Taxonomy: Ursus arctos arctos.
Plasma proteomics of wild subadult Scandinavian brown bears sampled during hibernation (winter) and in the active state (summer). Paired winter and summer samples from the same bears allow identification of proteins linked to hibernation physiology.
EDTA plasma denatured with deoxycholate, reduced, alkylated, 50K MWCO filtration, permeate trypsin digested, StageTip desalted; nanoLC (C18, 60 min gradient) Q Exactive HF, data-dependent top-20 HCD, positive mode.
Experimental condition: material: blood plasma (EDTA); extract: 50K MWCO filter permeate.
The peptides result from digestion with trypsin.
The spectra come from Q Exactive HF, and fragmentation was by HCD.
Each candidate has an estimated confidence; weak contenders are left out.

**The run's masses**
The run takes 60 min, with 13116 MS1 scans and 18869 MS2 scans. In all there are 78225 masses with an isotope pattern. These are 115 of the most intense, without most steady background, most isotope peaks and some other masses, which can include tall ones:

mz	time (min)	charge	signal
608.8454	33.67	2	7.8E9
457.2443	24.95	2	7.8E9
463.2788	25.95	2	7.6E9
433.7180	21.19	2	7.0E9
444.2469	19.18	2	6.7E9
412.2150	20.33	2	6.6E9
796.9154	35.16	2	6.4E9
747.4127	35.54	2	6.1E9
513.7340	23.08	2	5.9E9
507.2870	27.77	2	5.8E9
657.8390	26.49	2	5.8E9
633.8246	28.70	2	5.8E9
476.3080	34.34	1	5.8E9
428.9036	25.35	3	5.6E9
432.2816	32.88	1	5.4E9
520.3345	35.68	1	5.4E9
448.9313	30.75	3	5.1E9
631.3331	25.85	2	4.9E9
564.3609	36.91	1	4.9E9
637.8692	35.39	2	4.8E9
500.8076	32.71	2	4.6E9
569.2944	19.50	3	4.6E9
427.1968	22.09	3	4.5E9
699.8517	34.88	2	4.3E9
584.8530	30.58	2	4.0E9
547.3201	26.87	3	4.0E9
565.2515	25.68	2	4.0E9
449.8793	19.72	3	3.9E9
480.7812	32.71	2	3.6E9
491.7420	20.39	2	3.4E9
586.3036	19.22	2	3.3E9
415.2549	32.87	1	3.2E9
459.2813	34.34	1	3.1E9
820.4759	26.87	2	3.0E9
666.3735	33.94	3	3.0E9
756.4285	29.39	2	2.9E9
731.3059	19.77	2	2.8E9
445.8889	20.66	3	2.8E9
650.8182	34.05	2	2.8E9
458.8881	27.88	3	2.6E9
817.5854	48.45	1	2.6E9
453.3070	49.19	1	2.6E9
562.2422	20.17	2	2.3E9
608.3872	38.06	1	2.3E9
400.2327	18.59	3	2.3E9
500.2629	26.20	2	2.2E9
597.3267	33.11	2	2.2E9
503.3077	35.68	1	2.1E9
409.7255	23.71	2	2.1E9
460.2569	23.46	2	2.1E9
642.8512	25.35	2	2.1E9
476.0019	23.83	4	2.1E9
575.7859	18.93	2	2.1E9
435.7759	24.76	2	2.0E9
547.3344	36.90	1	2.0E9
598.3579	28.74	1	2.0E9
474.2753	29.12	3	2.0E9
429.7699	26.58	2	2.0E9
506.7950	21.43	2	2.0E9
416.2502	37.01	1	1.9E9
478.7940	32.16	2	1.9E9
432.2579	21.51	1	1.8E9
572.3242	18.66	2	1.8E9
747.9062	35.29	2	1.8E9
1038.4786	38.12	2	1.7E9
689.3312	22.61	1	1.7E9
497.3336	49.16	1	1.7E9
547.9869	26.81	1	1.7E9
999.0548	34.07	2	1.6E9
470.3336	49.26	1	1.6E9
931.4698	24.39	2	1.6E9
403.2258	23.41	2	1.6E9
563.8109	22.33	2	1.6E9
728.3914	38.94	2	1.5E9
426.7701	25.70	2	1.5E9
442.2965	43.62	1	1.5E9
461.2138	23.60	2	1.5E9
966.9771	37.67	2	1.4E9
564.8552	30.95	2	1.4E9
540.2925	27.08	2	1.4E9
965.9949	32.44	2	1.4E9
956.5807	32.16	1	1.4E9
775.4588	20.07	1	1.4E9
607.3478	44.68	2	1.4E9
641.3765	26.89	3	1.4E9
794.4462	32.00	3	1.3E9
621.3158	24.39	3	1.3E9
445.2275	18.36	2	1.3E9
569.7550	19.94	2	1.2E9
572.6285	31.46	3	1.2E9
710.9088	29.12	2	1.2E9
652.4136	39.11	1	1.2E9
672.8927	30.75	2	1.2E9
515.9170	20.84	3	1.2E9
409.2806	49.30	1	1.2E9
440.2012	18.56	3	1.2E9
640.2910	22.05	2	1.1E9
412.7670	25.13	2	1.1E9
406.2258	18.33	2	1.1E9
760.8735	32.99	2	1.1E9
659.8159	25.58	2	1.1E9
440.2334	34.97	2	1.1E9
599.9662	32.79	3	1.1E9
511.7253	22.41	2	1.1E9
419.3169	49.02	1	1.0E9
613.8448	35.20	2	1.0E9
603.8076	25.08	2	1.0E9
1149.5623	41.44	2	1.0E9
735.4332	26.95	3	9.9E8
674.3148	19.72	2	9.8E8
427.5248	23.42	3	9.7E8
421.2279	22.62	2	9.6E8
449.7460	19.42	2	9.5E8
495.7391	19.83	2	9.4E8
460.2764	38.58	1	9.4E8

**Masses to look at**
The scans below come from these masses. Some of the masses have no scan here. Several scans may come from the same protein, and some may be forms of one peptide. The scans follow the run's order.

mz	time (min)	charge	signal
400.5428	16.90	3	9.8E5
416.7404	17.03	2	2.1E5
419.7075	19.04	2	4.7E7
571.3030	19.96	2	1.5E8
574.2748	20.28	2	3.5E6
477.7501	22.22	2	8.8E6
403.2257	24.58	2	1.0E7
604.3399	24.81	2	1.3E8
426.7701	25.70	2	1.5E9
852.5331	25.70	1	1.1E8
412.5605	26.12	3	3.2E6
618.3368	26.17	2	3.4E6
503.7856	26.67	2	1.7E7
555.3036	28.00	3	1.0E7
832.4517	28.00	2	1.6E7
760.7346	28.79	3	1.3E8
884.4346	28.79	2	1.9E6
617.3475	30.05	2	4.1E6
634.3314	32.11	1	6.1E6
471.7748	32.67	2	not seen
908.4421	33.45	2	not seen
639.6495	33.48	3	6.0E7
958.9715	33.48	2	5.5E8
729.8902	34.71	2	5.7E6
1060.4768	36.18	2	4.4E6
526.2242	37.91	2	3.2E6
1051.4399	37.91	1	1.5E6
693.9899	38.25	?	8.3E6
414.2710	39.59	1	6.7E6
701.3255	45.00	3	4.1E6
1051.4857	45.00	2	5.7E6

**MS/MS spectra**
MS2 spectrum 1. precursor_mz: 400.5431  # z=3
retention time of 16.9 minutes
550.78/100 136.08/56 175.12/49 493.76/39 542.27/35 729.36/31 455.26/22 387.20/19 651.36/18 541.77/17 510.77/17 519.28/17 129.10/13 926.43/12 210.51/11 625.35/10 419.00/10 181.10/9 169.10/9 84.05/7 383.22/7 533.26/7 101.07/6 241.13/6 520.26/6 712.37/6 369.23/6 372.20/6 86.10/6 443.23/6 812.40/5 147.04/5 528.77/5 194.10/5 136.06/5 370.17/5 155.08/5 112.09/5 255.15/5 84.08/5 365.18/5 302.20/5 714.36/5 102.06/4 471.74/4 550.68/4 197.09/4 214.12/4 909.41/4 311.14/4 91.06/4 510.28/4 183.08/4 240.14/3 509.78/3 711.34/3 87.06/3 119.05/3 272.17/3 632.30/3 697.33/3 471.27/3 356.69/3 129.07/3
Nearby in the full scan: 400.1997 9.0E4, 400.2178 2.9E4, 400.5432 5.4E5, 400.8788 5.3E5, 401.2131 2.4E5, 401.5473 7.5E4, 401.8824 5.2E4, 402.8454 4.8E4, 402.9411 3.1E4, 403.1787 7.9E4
Candidates: {"VNTRPSGTPDR": "75%", "other": "25%"}
Peak labels: 87.06 immonium N | 112.09 immonium R-NH3 | 175.12 y1 | 194.10 y3 2+ | 197.09 b2-NH3 | 214.12 b2 | 356.69 b7 2+ | 365.18 y7 2+ | 370.17 y3-NH3 | 372.20 int. NTR | 387.20 y3 | 443.23 y8 2+ | 471.27 b4 | 493.76 y9 2+ | 541.77 y10-H2O 2+ | 542.27 y10-NH3 2+ | 550.78 y10 2+ | 632.30 y6 | 711.34 y7-H2O | 712.37 b7 | 729.36 y7

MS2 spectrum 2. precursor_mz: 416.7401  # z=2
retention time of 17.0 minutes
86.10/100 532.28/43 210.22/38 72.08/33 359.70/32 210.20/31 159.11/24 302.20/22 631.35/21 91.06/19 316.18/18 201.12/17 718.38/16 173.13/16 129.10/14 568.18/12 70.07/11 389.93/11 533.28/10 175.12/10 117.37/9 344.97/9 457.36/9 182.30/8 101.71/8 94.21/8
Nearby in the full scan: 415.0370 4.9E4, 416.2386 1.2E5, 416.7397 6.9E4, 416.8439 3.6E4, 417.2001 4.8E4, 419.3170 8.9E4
Candidates: {"LSVDKNR as its M+1 isotope": "95%"}
Peak labels: 72.08 immonium V | 86.10 immonium L/I | 173.13 a2 | 175.12 y1 | 201.12 b2 | 316.18 y5 2+ | 359.70 y6 2+ | 532.28 y4 | 631.35 y5 | 718.38 y6

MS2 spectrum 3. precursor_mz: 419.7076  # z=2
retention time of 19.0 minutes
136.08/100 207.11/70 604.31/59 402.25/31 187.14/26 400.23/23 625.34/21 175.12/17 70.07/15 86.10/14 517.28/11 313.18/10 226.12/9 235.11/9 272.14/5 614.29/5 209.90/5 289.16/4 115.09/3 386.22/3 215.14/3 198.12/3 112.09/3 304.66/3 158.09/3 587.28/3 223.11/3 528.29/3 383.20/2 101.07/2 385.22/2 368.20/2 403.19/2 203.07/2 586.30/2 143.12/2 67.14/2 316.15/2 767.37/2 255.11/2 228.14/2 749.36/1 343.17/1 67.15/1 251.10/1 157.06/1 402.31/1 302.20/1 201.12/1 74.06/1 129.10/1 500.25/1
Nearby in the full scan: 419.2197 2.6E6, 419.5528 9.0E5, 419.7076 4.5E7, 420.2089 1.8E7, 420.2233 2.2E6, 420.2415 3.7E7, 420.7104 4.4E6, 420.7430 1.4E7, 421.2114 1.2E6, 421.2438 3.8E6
Candidates: {"AYSDLNR": "99%"}
Peak labels: 86.10 immonium L/I | 112.09 immonium R-NH3 | 136.08 immonium Y | 158.09 y1-NH3 | 175.12 y1 | 203.07 int. SD | 207.11 a2 | 223.11 int. YS-CO | 228.14 int. LN | 235.11 b2 | 251.10 int. YS | 272.14 y2-NH3 | 289.16 y2 | 316.15 int. SDL | 385.22 y3-NH3 | 402.25 y3 | 500.25 y4-NH3 | 517.28 y4 | 586.30 y5-H2O | 587.28 y5-NH3 | 604.31 y5 | 749.36 y6-H2O | 767.37 y6

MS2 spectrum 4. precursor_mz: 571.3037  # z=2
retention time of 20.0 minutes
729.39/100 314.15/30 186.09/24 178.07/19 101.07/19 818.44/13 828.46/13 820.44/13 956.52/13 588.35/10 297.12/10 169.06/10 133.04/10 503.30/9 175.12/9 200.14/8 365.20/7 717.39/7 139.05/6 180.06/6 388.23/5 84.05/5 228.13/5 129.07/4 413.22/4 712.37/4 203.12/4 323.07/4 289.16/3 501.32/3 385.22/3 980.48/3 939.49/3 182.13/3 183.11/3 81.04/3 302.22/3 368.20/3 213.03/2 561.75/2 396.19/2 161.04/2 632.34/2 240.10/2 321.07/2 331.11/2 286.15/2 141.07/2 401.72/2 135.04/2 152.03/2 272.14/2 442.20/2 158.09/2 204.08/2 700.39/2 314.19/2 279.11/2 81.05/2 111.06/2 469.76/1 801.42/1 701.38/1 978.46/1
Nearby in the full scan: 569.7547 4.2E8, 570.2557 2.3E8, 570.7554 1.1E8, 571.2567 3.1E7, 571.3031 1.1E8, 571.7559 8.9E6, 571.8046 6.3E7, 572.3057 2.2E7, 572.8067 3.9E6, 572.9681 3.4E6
Candidates: {"GQQVPETNIR": "98%"}
Peak labels: 84.05 immonium E-H2O | 101.07 immonium Q | 158.09 a2 | 169.06 b2-NH3 | 175.12 y1 | 186.09 b2 | 200.14 int. QV-CO | 228.13 int. QV | 286.15 a3 | 297.12 b3-NH3 | 314.15 b3 | 365.20 y6 2+ | 385.22 y3-NH3 | 396.19 b4-NH3 | 413.22 b4 | 442.20 int. PETN | 469.76 y8-H2O 2+ | 503.30 y4 | 632.34 y5 | 712.37 y6-NH3 | 729.39 y6 | 828.46 y7 | 939.49 y8-NH3 | 956.52 y8

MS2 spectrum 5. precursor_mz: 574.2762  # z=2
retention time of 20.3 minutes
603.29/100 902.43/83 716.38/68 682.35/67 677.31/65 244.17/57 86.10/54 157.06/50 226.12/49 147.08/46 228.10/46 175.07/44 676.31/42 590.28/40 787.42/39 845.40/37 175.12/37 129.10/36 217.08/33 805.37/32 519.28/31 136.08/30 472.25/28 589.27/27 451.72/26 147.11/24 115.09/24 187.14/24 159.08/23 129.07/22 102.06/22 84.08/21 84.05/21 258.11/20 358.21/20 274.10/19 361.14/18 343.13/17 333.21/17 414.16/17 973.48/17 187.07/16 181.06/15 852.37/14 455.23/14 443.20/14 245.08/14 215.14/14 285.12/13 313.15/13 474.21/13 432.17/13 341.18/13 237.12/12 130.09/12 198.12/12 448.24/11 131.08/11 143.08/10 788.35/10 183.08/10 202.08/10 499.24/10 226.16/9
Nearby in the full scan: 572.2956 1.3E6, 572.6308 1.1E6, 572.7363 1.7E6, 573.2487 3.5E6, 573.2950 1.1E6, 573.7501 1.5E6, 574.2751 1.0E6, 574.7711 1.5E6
Candidates: {"SSADAIMNNPK": "99%"}
Peak labels: 84.08 immonium K-NH3 | 86.10 immonium L/I | 129.10 y1-H2O | 130.09 y1-NH3 | 131.08 int. SA-CO | 147.08 a2 | 147.11 y1 | 157.06 b2-H2O | 159.08 int. SA | 175.07 b2 | 187.07 int. AD | 226.16 y2-H2O | 228.10 b3-H2O | 244.17 y2 | 258.11 int. ADA | 274.10 int. SAD | 341.18 y3-NH3 | 343.13 b4-H2O | 358.21 y3 | 361.14 b4 | 414.16 b5-H2O | 432.17 b5 | 455.23 y4-NH3 | 472.25 y4 | 603.29 y5 | 676.31 b7 | 716.38 y6 | 787.42 y7 | 973.48 y9

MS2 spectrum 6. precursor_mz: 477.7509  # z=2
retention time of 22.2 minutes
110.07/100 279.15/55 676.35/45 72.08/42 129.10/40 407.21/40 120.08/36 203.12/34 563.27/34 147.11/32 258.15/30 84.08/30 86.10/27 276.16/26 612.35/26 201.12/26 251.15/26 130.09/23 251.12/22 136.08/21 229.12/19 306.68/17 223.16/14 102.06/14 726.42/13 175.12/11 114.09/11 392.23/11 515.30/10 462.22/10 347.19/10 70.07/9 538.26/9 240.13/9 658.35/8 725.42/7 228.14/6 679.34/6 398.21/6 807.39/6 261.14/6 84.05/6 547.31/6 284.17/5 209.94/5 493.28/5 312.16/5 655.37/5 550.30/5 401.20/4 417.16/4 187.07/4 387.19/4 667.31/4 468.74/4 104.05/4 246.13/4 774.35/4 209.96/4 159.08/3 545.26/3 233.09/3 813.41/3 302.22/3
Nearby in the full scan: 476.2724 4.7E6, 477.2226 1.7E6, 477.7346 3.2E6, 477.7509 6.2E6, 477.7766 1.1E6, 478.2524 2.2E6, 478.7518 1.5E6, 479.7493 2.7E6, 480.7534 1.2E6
Candidates: {"(+42.01)-VHLTGEEK": "99%"}
Peak labels: 72.08 immonium V | 84.05 immonium E-H2O | 84.08 immonium K-NH3 | 86.10 immonium L/I | 102.06 immonium E | 110.07 immonium H | 114.09 a1 | 129.10 y1-H2O | 130.09 y1-NH3 | 147.11 y1 | 159.08 int. TG | 187.07 int. GE | 251.15 a2 | 258.15 y2-H2O | 261.14 b2-H2O | 276.16 y2 | 279.15 b2 | 387.19 y3-H2O | 392.23 b3 | 398.21 y7-H2O 2+ | 401.20 int. LTGE | 407.21 y7 2+ | 417.16 int. TGEE | 462.22 y4 | 468.74 prec-H2O 2+ | 493.28 b4 | 545.26 y5-H2O | 550.30 b5 | 563.27 y5 | 658.35 y6-H2O | 676.35 y6 | 679.34 b6 | 813.41 y7

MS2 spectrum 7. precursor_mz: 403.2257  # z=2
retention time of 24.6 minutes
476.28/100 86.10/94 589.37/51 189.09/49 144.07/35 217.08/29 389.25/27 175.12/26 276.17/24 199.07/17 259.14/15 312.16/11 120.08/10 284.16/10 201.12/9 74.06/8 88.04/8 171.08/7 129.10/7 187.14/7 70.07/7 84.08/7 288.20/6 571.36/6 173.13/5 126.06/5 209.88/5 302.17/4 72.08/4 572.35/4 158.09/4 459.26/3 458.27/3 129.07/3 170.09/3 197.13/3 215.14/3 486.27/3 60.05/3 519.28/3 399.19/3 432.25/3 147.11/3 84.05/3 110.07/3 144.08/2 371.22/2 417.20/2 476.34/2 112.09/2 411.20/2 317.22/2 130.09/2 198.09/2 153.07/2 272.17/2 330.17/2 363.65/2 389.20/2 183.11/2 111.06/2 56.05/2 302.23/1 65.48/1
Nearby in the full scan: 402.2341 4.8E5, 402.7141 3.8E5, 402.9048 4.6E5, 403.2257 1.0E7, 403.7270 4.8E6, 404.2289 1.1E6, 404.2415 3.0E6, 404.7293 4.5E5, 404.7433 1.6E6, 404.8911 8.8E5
Candidates: {"DTLSITR": "99%"}
Peak labels: 60.05 immonium S | 74.06 immonium T | 86.10 immonium L/I | 88.04 a1 | 112.09 immonium R-NH3 | 158.09 y1-NH3 | 173.13 int. LS-CO | 175.12 y1 | 183.11 int. LS-H2O | 187.14 int. TL-CO | 189.09 a2 | 197.13 int. TL-H2O | 199.07 b2-H2O | 201.12 int. LS | 215.14 int. TL | 217.08 b2 | 259.14 y2-NH3 | 276.17 y2 | 302.17 a3 | 312.16 b3-H2O | 330.17 b3 | 389.25 y3 | 399.19 b4-H2O | 417.20 b4 | 458.27 y4-H2O | 459.26 y4-NH3 | 476.28 y4 | 571.36 y5-H2O | 589.37 y5

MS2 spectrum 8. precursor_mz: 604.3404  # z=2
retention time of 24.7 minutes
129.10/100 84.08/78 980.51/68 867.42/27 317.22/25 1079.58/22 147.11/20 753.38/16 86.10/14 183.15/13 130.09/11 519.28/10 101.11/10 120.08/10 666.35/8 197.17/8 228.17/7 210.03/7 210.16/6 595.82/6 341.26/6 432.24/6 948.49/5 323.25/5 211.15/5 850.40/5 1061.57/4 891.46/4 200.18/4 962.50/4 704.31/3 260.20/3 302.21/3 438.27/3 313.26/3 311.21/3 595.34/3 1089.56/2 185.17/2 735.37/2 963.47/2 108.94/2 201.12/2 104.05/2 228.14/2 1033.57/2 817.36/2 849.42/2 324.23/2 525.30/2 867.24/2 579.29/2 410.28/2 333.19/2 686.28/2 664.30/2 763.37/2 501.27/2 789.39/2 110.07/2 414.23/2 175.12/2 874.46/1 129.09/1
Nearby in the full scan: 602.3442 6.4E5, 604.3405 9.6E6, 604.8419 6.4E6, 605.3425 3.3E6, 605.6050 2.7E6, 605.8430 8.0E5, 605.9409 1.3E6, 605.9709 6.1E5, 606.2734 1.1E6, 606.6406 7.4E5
Candidates: {"KVLNSFSDGLK": "99%"}
Peak labels: 84.08 immonium K-NH3 | 86.10 immonium L/I | 101.11 a1 | 120.08 immonium F | 129.10 y1-H2O | 130.09 y1-NH3 | 147.11 y1 | 200.18 a2 | 210.16 b2-H2O | 211.15 b2-NH3 | 228.14 int. LN | 228.17 b2 | 260.20 y2 | 313.26 a3 | 317.22 y3 | 323.25 b3-H2O | 324.23 b3-NH3 | 341.26 b3 | 432.24 y4 | 438.27 b4-NH3 | 501.27 y5-H2O | 519.28 y5 | 595.34 prec-H2O 2+ | 595.82 prec-NH3 2+ | 666.35 y6 | 735.37 y7-H2O | 753.38 y7 | 849.42 y8-H2O | 850.40 y8-NH3 | 867.42 y8 | 891.46 b8 | 962.50 y9-H2O | 980.51 y9 | 1033.57 a10 | 1061.57 b10 | 1079.58 y10

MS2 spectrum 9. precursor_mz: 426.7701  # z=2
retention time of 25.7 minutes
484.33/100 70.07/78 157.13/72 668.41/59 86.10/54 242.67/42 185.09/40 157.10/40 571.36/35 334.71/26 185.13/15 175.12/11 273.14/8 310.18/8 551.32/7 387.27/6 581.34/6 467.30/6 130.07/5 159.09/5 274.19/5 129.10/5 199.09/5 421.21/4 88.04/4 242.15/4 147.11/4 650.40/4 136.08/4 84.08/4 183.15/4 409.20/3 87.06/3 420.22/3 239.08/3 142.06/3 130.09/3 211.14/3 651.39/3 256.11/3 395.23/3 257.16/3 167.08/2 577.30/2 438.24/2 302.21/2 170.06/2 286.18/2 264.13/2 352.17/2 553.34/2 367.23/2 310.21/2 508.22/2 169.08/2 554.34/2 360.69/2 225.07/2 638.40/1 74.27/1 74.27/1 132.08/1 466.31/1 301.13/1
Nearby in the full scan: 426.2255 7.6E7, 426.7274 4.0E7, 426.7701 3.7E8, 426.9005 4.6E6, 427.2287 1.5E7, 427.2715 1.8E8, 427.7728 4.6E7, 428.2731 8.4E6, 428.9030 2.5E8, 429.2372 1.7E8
Candidates: {"ALPSPIVR": "95%"}
Peak labels: 70.07 immonium P | 86.10 immonium L/I | 157.10 int. PS-CO | 157.13 a2 | 167.08 int. PS-H2O | 175.12 y1 | 183.15 int. LP-CO | 185.09 int. PS | 185.13 b2 | 211.14 int. LP | 242.67 y4 2+ | 257.16 y2-NH3 | 274.19 y2 | 286.18 y5 2+ | 310.21 int. PIV | 334.71 y6 2+ | 387.27 y3 | 395.23 int. LPSP | 467.30 y4-NH3 | 484.33 y4 | 553.34 y5-H2O | 554.34 y5-NH3 | 571.36 y5 | 650.40 y6-H2O | 651.39 y6-NH3 | 668.41 y6

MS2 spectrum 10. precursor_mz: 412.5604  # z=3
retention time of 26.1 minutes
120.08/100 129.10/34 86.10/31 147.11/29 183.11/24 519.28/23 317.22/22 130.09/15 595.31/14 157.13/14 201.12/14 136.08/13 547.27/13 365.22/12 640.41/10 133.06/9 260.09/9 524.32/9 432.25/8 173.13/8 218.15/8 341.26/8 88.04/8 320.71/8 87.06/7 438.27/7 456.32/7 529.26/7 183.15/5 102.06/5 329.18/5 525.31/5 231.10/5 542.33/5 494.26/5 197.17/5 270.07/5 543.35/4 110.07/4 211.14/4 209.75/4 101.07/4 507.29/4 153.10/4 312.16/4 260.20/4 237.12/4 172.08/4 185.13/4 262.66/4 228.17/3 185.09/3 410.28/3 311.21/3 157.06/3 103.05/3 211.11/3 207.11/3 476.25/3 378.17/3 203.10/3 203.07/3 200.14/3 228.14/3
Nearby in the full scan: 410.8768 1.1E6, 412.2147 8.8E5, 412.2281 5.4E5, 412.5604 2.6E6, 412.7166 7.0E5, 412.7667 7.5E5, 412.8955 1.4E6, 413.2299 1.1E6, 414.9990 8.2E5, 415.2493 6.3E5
Relative to scan 8, this peptide measures about 27.99 Da heavier. The peaks in common include that scan's b2, b3, y1, y2, y3 and y4. Moved by the same mass: that scan's y5 to 547.27.
Candidates: {"KVLNSFS(+27.99)DGLK": "90%"}
Peak labels: 86.10 immonium L/I | 87.06 immonium N | 88.04 immonium D | 120.08 immonium F | 129.10 y1-H2O | 130.09 y1-NH3 | 147.11 y1 | 200.14 int. LN-CO | 211.14 b2-NH3 | 228.14 int. LN | 228.17 b2 | 260.20 y2 | 262.66 b5-H2O 2+ | 317.22 y3 | 341.26 b3 | 432.25 y4 | 438.27 b4-NH3 | 524.32 b5-H2O | 525.31 b5-NH3 | 529.26 y5-H2O | 542.33 b5 | 547.27 y5

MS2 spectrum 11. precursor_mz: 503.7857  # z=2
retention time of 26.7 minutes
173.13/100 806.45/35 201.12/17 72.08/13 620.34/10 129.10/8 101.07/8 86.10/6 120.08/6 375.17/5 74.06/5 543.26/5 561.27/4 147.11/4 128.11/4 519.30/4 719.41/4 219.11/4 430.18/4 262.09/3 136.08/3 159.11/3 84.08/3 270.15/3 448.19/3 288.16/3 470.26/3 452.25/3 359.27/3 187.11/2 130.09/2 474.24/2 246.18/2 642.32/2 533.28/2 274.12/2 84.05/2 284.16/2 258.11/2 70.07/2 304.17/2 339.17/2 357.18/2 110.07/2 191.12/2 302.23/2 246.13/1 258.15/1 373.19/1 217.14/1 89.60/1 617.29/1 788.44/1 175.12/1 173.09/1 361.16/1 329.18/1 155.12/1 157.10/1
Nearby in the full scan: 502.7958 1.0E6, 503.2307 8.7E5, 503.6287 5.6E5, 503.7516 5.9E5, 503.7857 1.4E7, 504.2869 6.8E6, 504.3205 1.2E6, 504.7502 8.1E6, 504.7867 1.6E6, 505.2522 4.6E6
Candidates: {"TVSVTC(+57.02)LVK": "99%"}
Peak labels: 72.08 immonium V | 74.06 a1 | 84.08 immonium K-NH3 | 86.10 immonium L/I | 129.10 y1-H2O | 130.09 y1-NH3 | 147.11 y1 | 159.11 int. VS-CO | 173.13 a2 | 187.11 int. VS | 201.12 b2 | 246.18 y2 | 262.09 int. TC(+57.02) | 270.15 b3-H2O | 274.12 int. C(+57.02)L | 288.16 b3 | 359.27 y3 | 361.16 int. VTC(+57.02) | 373.19 int. C(+57.02)LV | 375.17 int. TC(+57.02)L | 448.19 int. SVTC(+57.02) | 470.26 b5-H2O | 474.24 int. VTC(+57.02)L | 519.30 y4 | 620.34 y5 | 719.41 y6 | 788.44 y7-H2O | 806.45 y7

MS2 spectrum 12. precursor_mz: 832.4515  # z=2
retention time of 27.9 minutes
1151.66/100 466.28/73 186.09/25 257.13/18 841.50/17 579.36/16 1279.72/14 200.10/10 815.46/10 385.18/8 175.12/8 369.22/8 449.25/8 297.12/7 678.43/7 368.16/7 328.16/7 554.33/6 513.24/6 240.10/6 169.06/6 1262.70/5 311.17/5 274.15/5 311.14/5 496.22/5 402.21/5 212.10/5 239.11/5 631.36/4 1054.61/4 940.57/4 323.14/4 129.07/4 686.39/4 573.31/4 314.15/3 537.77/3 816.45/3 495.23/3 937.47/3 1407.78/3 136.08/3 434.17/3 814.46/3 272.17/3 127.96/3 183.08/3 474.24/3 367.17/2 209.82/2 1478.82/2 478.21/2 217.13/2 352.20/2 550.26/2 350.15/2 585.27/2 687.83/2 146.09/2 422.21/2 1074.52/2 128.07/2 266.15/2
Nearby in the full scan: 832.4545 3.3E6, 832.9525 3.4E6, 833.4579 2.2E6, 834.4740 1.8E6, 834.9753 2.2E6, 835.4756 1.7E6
Candidates: {"GQAQQPNVYVLPPPR": "99%"}
Peak labels: 136.08 immonium Y | 169.06 b2-NH3 | 175.12 y1 | 186.09 b2 | 200.10 int. QA | 212.10 int. PN | 239.11 b3-H2O | 240.10 b3-NH3 | 257.13 b3 | 272.17 y2 | 311.17 int. PNV | 328.16 int. QAQ | 352.20 y3-NH3 | 367.17 b4-H2O | 368.16 b4-NH3 | 369.22 y3 | 385.18 b4 | 449.25 y4-NH3 | 466.28 y4 | 474.24 int. PNVY | 495.23 b5-H2O | 496.22 b5-NH3 | 513.24 b5 | 573.31 int. PNVYV | 579.36 y5 | 678.43 y6 | 686.39 int. PNVYVL | 841.50 y7 | 940.57 y8 | 1054.61 y9 | 1151.66 y10 | 1262.70 y11-NH3 | 1279.72 y11 | 1407.78 y12 | 1478.82 y13

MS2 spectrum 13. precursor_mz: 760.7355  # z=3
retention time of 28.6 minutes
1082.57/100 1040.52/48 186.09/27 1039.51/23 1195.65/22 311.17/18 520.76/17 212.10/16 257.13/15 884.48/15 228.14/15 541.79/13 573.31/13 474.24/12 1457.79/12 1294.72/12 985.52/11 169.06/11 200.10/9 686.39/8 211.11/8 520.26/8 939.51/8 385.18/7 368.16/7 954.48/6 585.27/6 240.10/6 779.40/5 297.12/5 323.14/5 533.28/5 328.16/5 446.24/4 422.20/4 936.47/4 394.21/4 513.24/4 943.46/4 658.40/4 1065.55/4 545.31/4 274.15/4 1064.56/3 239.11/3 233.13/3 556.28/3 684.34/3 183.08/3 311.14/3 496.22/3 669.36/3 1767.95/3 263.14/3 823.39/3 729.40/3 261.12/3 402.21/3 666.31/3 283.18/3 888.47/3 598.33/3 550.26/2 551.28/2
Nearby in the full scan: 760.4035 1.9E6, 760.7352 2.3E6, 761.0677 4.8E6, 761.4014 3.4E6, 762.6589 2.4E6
Compared with scan 12, this peptide measures about 616.30 Da heavier. Shared peaks include that scan's b2, b3, b4 and b5. Moved by the same mass: scan 12's y2 to 888.47 (y7 here), y3 to 985.52 (y8 here), y4 to 1082.57 (y9 here), y5 to 1195.65 (y10 here), y6 to 1294.72 (y11 here).
Candidates: {"GQAQQPNVYVLPPPRDEMIK": "99%"}
Peak labels: 169.06 b2-NH3 | 186.09 b2 | 200.10 int. QA | 212.10 int. PN | 239.11 b3-H2O | 240.10 b3-NH3 | 257.13 b3 | 263.14 int. VY | 311.17 int. PNV | 328.16 int. QAQ | 368.16 b4-NH3 | 385.18 b4 | 474.24 int. PNVY | 496.22 b5-NH3 | 513.24 b5 | 533.28 y9-NH3 2+ | 541.79 y9 2+ | 573.31 int. PNVYV | 598.33 y10 2+ | 686.39 int. PNVYVL | 729.40 y12 2+ | 884.48 y15 2+ | 888.47 y7 | 939.51 y16-H2O 2+ | 985.52 y8 | 1064.56 y9-H2O | 1065.55 y9-NH3 | 1082.57 y9 | 1195.65 y10 | 1294.72 y11 | 1457.79 y12 | 1767.95 y15

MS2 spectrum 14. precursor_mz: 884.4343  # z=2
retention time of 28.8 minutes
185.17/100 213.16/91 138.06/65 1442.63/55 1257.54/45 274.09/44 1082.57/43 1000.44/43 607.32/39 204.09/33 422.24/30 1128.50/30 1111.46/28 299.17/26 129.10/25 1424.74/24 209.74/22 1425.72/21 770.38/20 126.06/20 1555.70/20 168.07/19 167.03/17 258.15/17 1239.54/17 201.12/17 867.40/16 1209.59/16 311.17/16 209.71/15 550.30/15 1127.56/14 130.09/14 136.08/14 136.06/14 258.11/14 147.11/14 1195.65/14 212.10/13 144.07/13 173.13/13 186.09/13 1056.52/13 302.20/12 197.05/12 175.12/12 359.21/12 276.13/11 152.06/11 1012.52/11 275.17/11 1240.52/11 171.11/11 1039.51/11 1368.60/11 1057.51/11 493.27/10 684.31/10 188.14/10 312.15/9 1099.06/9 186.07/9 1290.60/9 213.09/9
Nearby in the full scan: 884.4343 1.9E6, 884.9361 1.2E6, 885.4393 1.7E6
Candidates: {"IVLGQEQDS(+27.99)YGGAFQK": "90%"}
Peak labels: 129.10 y1-H2O | 130.09 y1-NH3 | 136.08 immonium Y | 147.11 y1 | 171.11 int. LG | 185.17 a2 | 213.16 b2 | 258.11 int. QE | 258.15 y2-NH3 | 275.17 y2 | 276.13 int. FQ | 299.17 int. LGQ | 422.24 y3 | 493.27 y4 | 550.30 y5 | 607.32 y6 | 684.31 y12-H2O 2+ | 770.38 y7 | 867.40 y8-H2O | 1000.44 y9 | 1111.46 y10-NH3 | 1128.50 y10 | 1239.54 y11-H2O | 1240.52 y11-NH3 | 1257.54 y11 | 1442.63 y13 | 1555.70 y14

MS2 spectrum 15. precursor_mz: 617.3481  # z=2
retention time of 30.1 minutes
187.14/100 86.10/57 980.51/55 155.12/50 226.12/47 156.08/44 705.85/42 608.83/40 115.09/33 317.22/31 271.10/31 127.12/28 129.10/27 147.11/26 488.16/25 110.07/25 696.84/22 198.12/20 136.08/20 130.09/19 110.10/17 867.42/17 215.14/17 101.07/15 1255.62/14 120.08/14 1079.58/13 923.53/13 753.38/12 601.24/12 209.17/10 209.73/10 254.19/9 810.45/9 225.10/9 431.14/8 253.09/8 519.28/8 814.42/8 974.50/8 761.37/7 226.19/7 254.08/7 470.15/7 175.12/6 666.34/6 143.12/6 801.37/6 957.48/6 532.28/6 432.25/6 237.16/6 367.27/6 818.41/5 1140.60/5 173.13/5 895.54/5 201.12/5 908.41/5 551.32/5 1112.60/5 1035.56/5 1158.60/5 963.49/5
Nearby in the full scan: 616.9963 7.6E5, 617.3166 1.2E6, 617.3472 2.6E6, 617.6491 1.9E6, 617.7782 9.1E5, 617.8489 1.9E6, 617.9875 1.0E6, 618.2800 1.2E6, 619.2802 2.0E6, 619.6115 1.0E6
Against scan 8, this peptide measures about 26.02 Da heavier. The peaks in common include scan 8's y3, y4, y5, y6, y7, y8, y9 and y10. Shifted by that mass: that scan's b2 to 254.19, b3 to 367.27.
Candidates: {"(+26.02)-KVLNSFSDGLK": "90%"}
Peak labels: 86.10 immonium L/I | 120.08 immonium F | 127.12 a1 | 129.10 y1-H2O | 130.09 y1-NH3 | 147.11 y1 | 155.12 b1 | 226.19 a2 | 237.16 b2-NH3 | 254.19 b2 | 317.22 y3 | 367.27 b3 | 432.25 y4 | 519.28 y5 | 551.32 b5-NH3 | 608.83 prec-NH3 2+ | 666.34 y6 | 753.38 y7 | 867.42 y8 | 957.48 b9-NH3 | 963.49 y9-NH3 | 974.50 b9 | 980.51 y9 | 1079.58 y10

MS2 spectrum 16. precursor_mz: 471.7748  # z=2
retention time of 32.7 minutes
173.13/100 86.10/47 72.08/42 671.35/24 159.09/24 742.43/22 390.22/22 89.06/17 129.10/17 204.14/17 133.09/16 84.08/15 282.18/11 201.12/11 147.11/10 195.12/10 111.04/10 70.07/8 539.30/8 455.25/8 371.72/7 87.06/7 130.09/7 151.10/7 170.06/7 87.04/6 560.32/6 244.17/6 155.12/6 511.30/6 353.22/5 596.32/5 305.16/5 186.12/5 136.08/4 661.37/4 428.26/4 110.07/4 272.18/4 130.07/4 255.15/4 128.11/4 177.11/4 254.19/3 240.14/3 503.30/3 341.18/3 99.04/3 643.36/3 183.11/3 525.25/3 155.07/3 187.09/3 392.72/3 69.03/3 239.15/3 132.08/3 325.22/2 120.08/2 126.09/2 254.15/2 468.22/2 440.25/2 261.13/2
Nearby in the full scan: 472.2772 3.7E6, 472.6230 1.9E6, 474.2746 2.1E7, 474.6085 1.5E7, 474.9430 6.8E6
Candidates: unassigned

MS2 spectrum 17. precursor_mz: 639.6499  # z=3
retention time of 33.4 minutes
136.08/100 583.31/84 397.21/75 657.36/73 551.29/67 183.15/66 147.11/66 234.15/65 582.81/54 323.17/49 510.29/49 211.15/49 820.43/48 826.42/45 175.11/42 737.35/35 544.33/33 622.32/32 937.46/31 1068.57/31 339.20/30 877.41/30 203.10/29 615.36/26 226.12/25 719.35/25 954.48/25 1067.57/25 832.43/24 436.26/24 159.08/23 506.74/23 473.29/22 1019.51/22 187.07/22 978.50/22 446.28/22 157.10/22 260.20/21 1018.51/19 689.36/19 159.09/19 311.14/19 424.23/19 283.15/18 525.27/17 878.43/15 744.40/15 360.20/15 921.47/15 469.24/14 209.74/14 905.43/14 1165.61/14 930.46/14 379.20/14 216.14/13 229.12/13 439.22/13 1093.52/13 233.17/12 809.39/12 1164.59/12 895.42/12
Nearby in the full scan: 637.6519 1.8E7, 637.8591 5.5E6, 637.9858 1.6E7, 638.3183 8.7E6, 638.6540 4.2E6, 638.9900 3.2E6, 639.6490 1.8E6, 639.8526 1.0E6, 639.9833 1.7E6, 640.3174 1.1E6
Candidates: {"TTPPQLDADGTYFLYSK": "99%"}
Peak labels: 136.08 immonium Y | 147.11 y1 | 175.11 a2 | 203.10 b2 | 216.14 y2-H2O | 234.15 y2 | 323.17 int. PPQ | 339.20 int. PQL | 379.20 b4-H2O | 397.21 b4 | 424.23 int. YFL | 436.26 int. PPQL | 510.29 y4 | 525.27 b5 | 551.29 int. PPQLD | 622.32 int. PPQLDA | 657.36 y5 | 809.39 y14 2+ | 820.43 y6 | 921.47 y7 | 978.50 y8 | 1093.52 y9

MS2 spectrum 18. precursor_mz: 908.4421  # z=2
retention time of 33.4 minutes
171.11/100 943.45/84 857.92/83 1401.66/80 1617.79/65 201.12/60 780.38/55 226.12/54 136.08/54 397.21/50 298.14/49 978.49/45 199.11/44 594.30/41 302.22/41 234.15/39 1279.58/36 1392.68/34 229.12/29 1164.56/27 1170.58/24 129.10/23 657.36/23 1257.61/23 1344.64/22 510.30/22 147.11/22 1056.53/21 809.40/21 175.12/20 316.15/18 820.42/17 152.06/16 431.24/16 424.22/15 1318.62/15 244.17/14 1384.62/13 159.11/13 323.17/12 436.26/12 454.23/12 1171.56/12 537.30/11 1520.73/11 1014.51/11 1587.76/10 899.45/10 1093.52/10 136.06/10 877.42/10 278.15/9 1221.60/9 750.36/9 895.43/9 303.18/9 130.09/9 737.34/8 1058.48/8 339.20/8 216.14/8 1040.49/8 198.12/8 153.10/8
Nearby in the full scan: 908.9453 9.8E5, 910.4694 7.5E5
Relative to scan 17, the neutral mass is about 101.06 Da lighter. Recurring here: scan 17's y1, y2, y4, y5, y6, y8, y9 and y14 2+. Shifted by that mass: that scan's b5 to 424.22 (b4 here).
Candidates: {"TPPQLDADGTYFLYSK": "90%"}
Peak labels: 129.10 y1-H2O | 130.09 y1-NH3 | 136.08 immonium Y | 147.11 y1 | 171.11 a2 | 198.12 int. PQ-CO | 199.11 b2 | 201.12 int. LD-CO | 216.14 y2-H2O | 226.12 int. PQ | 229.12 int. LD | 234.15 y2 | 278.15 b3-H2O | 323.17 int. PPQ | 339.20 int. PQL | 397.21 y3 | 424.22 b4 | 436.26 int. PPQL | 454.23 int. PQLD | 510.30 y4 | 537.30 b5 | 657.36 y5 | 809.40 y14 2+ | 820.42 y6 | 857.92 y15 2+ | 877.42 b9-H2O | 895.43 b9 | 899.45 prec-H2O 2+ | 978.49 y8 | 1093.52 y9 | 1164.56 y10 | 1279.58 y11 | 1392.68 y12 | 1401.66 b13-H2O | 1520.73 y13 | 1617.79 y14

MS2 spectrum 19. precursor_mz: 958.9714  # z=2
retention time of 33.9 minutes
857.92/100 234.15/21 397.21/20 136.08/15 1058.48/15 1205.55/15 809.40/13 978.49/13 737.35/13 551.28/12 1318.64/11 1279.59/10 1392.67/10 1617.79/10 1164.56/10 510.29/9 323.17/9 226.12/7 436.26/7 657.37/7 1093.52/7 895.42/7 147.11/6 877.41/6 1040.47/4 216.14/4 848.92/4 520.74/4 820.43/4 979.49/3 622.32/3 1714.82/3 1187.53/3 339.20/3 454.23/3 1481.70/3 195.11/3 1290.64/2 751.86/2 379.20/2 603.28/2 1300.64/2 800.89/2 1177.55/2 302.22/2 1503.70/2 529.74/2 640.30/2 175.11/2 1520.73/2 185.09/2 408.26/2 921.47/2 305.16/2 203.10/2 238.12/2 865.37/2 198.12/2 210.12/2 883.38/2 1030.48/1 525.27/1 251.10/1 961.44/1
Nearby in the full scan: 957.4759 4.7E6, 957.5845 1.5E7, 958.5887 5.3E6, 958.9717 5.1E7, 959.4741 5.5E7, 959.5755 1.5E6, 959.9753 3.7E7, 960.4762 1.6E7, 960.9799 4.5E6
The same neutral mass as scan 17, at another charge and at about the same time. Recurring here: that scan's y2, y4, y5, y6, y7, y8, y9 and y14 2+.
Candidates: {"TTPPQLDADGTYFLYSK": "99%"}
Peak labels: 136.08 immonium Y | 147.11 y1 | 175.11 a2 | 185.09 b2-H2O | 195.11 int. PP | 198.12 int. PQ-CO | 203.10 b2 | 216.14 y2-H2O | 226.12 int. PQ | 234.15 y2 | 251.10 int. YS | 323.17 int. PPQ | 339.20 int. PQL | 379.20 b4-H2O | 397.21 b4 | 436.26 int. PPQL | 454.23 int. PQLD | 510.29 y4 | 525.27 b5 | 551.28 int. PPQLD | 622.32 int. PPQLDA | 640.30 y11 2+ | 657.37 y5 | 751.86 y13-H2O 2+ | 800.89 y14-NH3 2+ | 809.40 y14 2+ | 820.43 y6 | 848.92 y15-H2O 2+ | 857.92 y15 2+ | 921.47 y7 | 978.49 y8 | 1093.52 y9 | 1164.56 y10 | 1279.59 y11 | 1392.67 y12 | 1503.70 b14-NH3 | 1520.73 b14 | 1617.79 y14 | 1714.82 y15

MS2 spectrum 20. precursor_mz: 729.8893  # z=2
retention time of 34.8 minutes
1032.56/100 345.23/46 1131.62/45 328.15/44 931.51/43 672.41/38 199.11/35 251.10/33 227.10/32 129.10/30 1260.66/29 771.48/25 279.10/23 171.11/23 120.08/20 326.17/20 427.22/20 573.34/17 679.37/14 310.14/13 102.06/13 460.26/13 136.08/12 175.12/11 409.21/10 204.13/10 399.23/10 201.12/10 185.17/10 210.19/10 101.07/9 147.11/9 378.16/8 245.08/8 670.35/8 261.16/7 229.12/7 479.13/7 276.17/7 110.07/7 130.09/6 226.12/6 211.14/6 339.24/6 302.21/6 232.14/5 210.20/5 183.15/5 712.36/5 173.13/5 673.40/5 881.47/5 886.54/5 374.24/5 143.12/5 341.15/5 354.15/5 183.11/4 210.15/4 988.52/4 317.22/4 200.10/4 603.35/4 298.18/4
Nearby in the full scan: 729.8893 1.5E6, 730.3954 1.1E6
Candidates: {"TPEVTC(+57.02)VVLDLGR": "99%"}
Peak labels: 102.06 immonium E | 171.11 a2 | 173.13 int. VT-CO | 175.12 y1 | 183.11 int. VT-H2O | 199.11 b2 | 201.12 int. VT | 227.10 int. PE | 229.12 int. EV | 232.14 y2 | 310.14 b3-H2O | 326.17 int. PEV | 328.15 b3 | 345.23 y3 | 399.23 a4 | 409.21 b4-H2O | 427.22 b4 | 460.26 y4 | 573.34 y5 | 670.35 y12-H2O 2+ | 672.41 y6 | 679.37 y12 2+ | 771.48 y7 | 931.51 y8 | 1032.56 y9 | 1131.62 y10 | 1260.66 y11

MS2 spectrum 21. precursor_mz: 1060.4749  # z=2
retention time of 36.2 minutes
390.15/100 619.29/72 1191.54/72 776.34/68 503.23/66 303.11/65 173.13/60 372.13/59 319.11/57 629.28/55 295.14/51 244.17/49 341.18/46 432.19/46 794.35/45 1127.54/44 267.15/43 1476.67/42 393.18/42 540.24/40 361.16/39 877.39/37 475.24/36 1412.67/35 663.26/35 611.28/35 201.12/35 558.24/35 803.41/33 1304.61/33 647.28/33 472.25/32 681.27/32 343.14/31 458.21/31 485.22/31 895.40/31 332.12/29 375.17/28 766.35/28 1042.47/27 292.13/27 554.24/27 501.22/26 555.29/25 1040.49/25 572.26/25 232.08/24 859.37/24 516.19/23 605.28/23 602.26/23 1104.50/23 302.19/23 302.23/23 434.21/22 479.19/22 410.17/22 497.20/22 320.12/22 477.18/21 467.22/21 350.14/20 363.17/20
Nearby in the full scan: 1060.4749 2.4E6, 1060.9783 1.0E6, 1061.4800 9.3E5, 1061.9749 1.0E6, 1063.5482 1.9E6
Candidates: {"FFDSFGDLSS(+27.99)ADAIM(+15.99)NNPK": "85%", "other": "15%"}
Peak labels: 244.17 y2 | 267.15 a2 | 292.13 int. SFG | 295.14 b2 | 320.12 int. FGD | 332.12 int. FDS-H2O | 341.18 y3-NH3 | 350.14 int. FDS | 410.17 b3 | 472.25 y4 | 479.19 b4-H2O | 497.20 b4 | 555.29 y5-CH4SO | 602.26 y5-NH3 | 619.29 y5 | 803.41 y7 | 1104.50 y10 | 1127.54 y11-CH4SO | 1191.54 y11 | 1304.61 y12 | 1412.67 y14-CH4SO | 1476.67 y14

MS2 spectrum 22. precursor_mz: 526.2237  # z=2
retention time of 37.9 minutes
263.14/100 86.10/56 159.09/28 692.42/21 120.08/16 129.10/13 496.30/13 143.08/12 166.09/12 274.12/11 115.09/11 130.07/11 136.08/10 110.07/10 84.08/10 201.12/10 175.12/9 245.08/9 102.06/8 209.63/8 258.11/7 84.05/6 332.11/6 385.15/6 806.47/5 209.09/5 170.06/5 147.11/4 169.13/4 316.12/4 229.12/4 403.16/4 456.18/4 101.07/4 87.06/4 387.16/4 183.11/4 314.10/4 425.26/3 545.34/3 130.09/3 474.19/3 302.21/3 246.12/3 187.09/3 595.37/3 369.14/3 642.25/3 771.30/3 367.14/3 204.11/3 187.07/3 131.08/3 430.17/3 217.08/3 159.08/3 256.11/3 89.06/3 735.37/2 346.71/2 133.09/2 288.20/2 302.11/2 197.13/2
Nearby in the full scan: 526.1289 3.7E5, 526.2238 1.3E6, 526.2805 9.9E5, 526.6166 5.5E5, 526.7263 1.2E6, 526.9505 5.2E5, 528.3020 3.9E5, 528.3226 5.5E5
Candidates: {"AADESWEPF": "99%"}
Peak labels: 84.05 immonium E-H2O | 102.06 immonium E | 115.09 a2 | 120.08 immonium F | 143.08 b2 | 159.09 immonium W | 166.09 y1 | 258.11 b3 | 263.14 y2 | 314.10 int. DES-H2O | 332.11 int. DES | 369.14 b4-H2O | 387.16 b4 | 474.19 b5 | 642.25 b6-H2O | 771.30 b7-H2O

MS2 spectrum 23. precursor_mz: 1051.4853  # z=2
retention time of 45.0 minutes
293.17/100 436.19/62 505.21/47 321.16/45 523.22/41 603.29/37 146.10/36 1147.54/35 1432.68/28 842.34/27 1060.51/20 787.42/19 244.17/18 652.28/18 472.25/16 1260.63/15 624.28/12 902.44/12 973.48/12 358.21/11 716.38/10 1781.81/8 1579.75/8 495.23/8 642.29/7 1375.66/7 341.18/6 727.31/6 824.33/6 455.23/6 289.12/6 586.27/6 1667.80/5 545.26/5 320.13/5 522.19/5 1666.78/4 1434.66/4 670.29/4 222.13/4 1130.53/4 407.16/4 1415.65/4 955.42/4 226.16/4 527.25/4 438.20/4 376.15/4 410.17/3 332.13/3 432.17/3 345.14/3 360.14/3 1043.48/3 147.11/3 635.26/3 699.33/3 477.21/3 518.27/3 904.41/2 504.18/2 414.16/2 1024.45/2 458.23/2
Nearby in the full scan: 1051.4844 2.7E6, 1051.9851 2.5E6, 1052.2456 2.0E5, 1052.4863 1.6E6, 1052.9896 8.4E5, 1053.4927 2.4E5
Compared with scan 5, the neutral mass is about 954.42 Da heavier. The peaks in common include that scan's y1, y2, y3, y4, y5, y6, y7 and y9.
Candidates: {"(+26.02)-FFDSFGDLSSADAIMNNPK": "90%"}
Peak labels: 146.10 a1 | 147.11 y1 | 226.16 y2-H2O | 244.17 y2 | 293.17 a2 | 320.13 int. FGD | 321.16 b2 | 341.18 y3-NH3 | 345.14 int. SADA | 358.21 y3 | 360.14 int. MNN | 407.16 int. DSFG | 436.19 b3 | 455.23 y4-NH3 | 472.25 y4 | 495.23 a4 | 505.21 b4-H2O | 523.22 b4 | 586.27 y5-NH3 | 603.29 y5 | 642.29 a5 | 652.28 b5-H2O | 670.29 b5 | 716.38 y6 | 727.31 b6 | 787.42 y7 | 824.33 b7-H2O | 842.34 b7 | 902.44 y8 | 955.42 b8 | 973.48 y9 | 1024.45 b9-H2O | 1043.48 y10-NH3 | 1060.51 y10 | 1147.54 y11 | 1260.63 y12 | 1375.66 y13 | 1415.65 y14-NH3 | 1432.68 y14 | 1579.75 y15 | 1666.78 y16 | 1781.81 y17

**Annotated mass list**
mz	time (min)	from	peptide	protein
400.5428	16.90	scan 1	VNTRPSGTPDR (uncertain)	-
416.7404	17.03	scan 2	LSVDKNR as its M+1 isotope	Ig-like domain-containing protein (A0A452RR23)
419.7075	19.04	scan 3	AYSDLNR	APCS
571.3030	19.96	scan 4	GQQVPETNIR	Ig-like domain-containing protein (A0A452RR23)
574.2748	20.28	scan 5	SSADAIMNNPK	HBB (or a close relative)
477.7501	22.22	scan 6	(+42.01)-VHLTGEEK	HBB (or a close relative)
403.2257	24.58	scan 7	DTLSITR	Ig-like domain-containing protein (A0A452RR23)
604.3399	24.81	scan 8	KVLNSFSDGLK	HBB (or a close relative)
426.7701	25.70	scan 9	ALPSPIVR	Ig-like domain-containing protein (A0A452RR23)
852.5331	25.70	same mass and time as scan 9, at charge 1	ALPSPIVR	Ig-like domain-containing protein (A0A452RR23)
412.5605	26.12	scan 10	KVLNSFS(+27.99)DGLK	HBB (or a close relative)
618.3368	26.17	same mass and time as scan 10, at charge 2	KVLNSFS(+27.99)DGLK	HBB (or a close relative)
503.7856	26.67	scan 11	TVSVTC(+57.02)LVK	Ig-like domain-containing protein (A0A452RR23)
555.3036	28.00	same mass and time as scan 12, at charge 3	GQAQQPNVYVLPPPR	Ig-like domain-containing protein (A0A452RR23)
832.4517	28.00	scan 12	GQAQQPNVYVLPPPR	Ig-like domain-containing protein (A0A452RR23)
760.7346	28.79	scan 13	GQAQQPNVYVLPPPRDEMIK	Ig-like domain-containing protein (A0A452RR23)
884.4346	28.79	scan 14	IVLGQEQDS(+27.99)YGGAFQK	APCS
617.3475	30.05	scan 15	(+26.02)-KVLNSFSDGLK	HBB (or a close relative)
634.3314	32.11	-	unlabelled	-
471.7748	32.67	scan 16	unlabelled	-
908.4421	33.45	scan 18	TPPQLDADGTYFLYSK	Ig-like domain-containing protein (A0A452RR23)
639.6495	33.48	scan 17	TTPPQLDADGTYFLYSK	Ig-like domain-containing protein (A0A452RR23)
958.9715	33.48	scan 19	TTPPQLDADGTYFLYSK	Ig-like domain-containing protein (A0A452RR23)
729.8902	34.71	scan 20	TPEVTC(+57.02)VVLDLGR	a variant or close relative of Ig-like domain-containing protein (A0A452RR23)
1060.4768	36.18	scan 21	FFDSFGDLSS(+27.99)ADAIM(+15.99)NNPK	HBB (or a close relative)
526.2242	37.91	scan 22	AADESWEPF	TTR
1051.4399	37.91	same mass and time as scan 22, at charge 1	AADESWEPF	TTR
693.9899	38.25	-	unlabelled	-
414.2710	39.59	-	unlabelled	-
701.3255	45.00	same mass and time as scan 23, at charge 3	(+26.02)-FFDSFGDLSSADAIMNNPK	HBB (or a close relative)
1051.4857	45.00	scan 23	(+26.02)-FFDSFGDLSSADAIMNNPK	HBB (or a close relative)

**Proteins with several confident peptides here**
- Scans 2, 4, 7, 9, 11, 12, 13, 17, 18, 19 and 20: 10 peptides of Ig-like domain-containing protein (A0A452RR23, Ursus americanus) or of its close relatives.
- Scans 3 and 14: 2 peptides of Pentraxin family member (APCS, A0A452RBJ4, Ursus americanus). These scans cover residues 58-64 and 150-165 of its 224 residues.
- Scans 5, 6, 8, 10, 15, 21 and 23: 4 peptides of Hemoglobin subunit beta (HBB, P68011, Ursus maritimus). These scans cover residues 1-8, 41-59 and 66-76 of its 146 residues.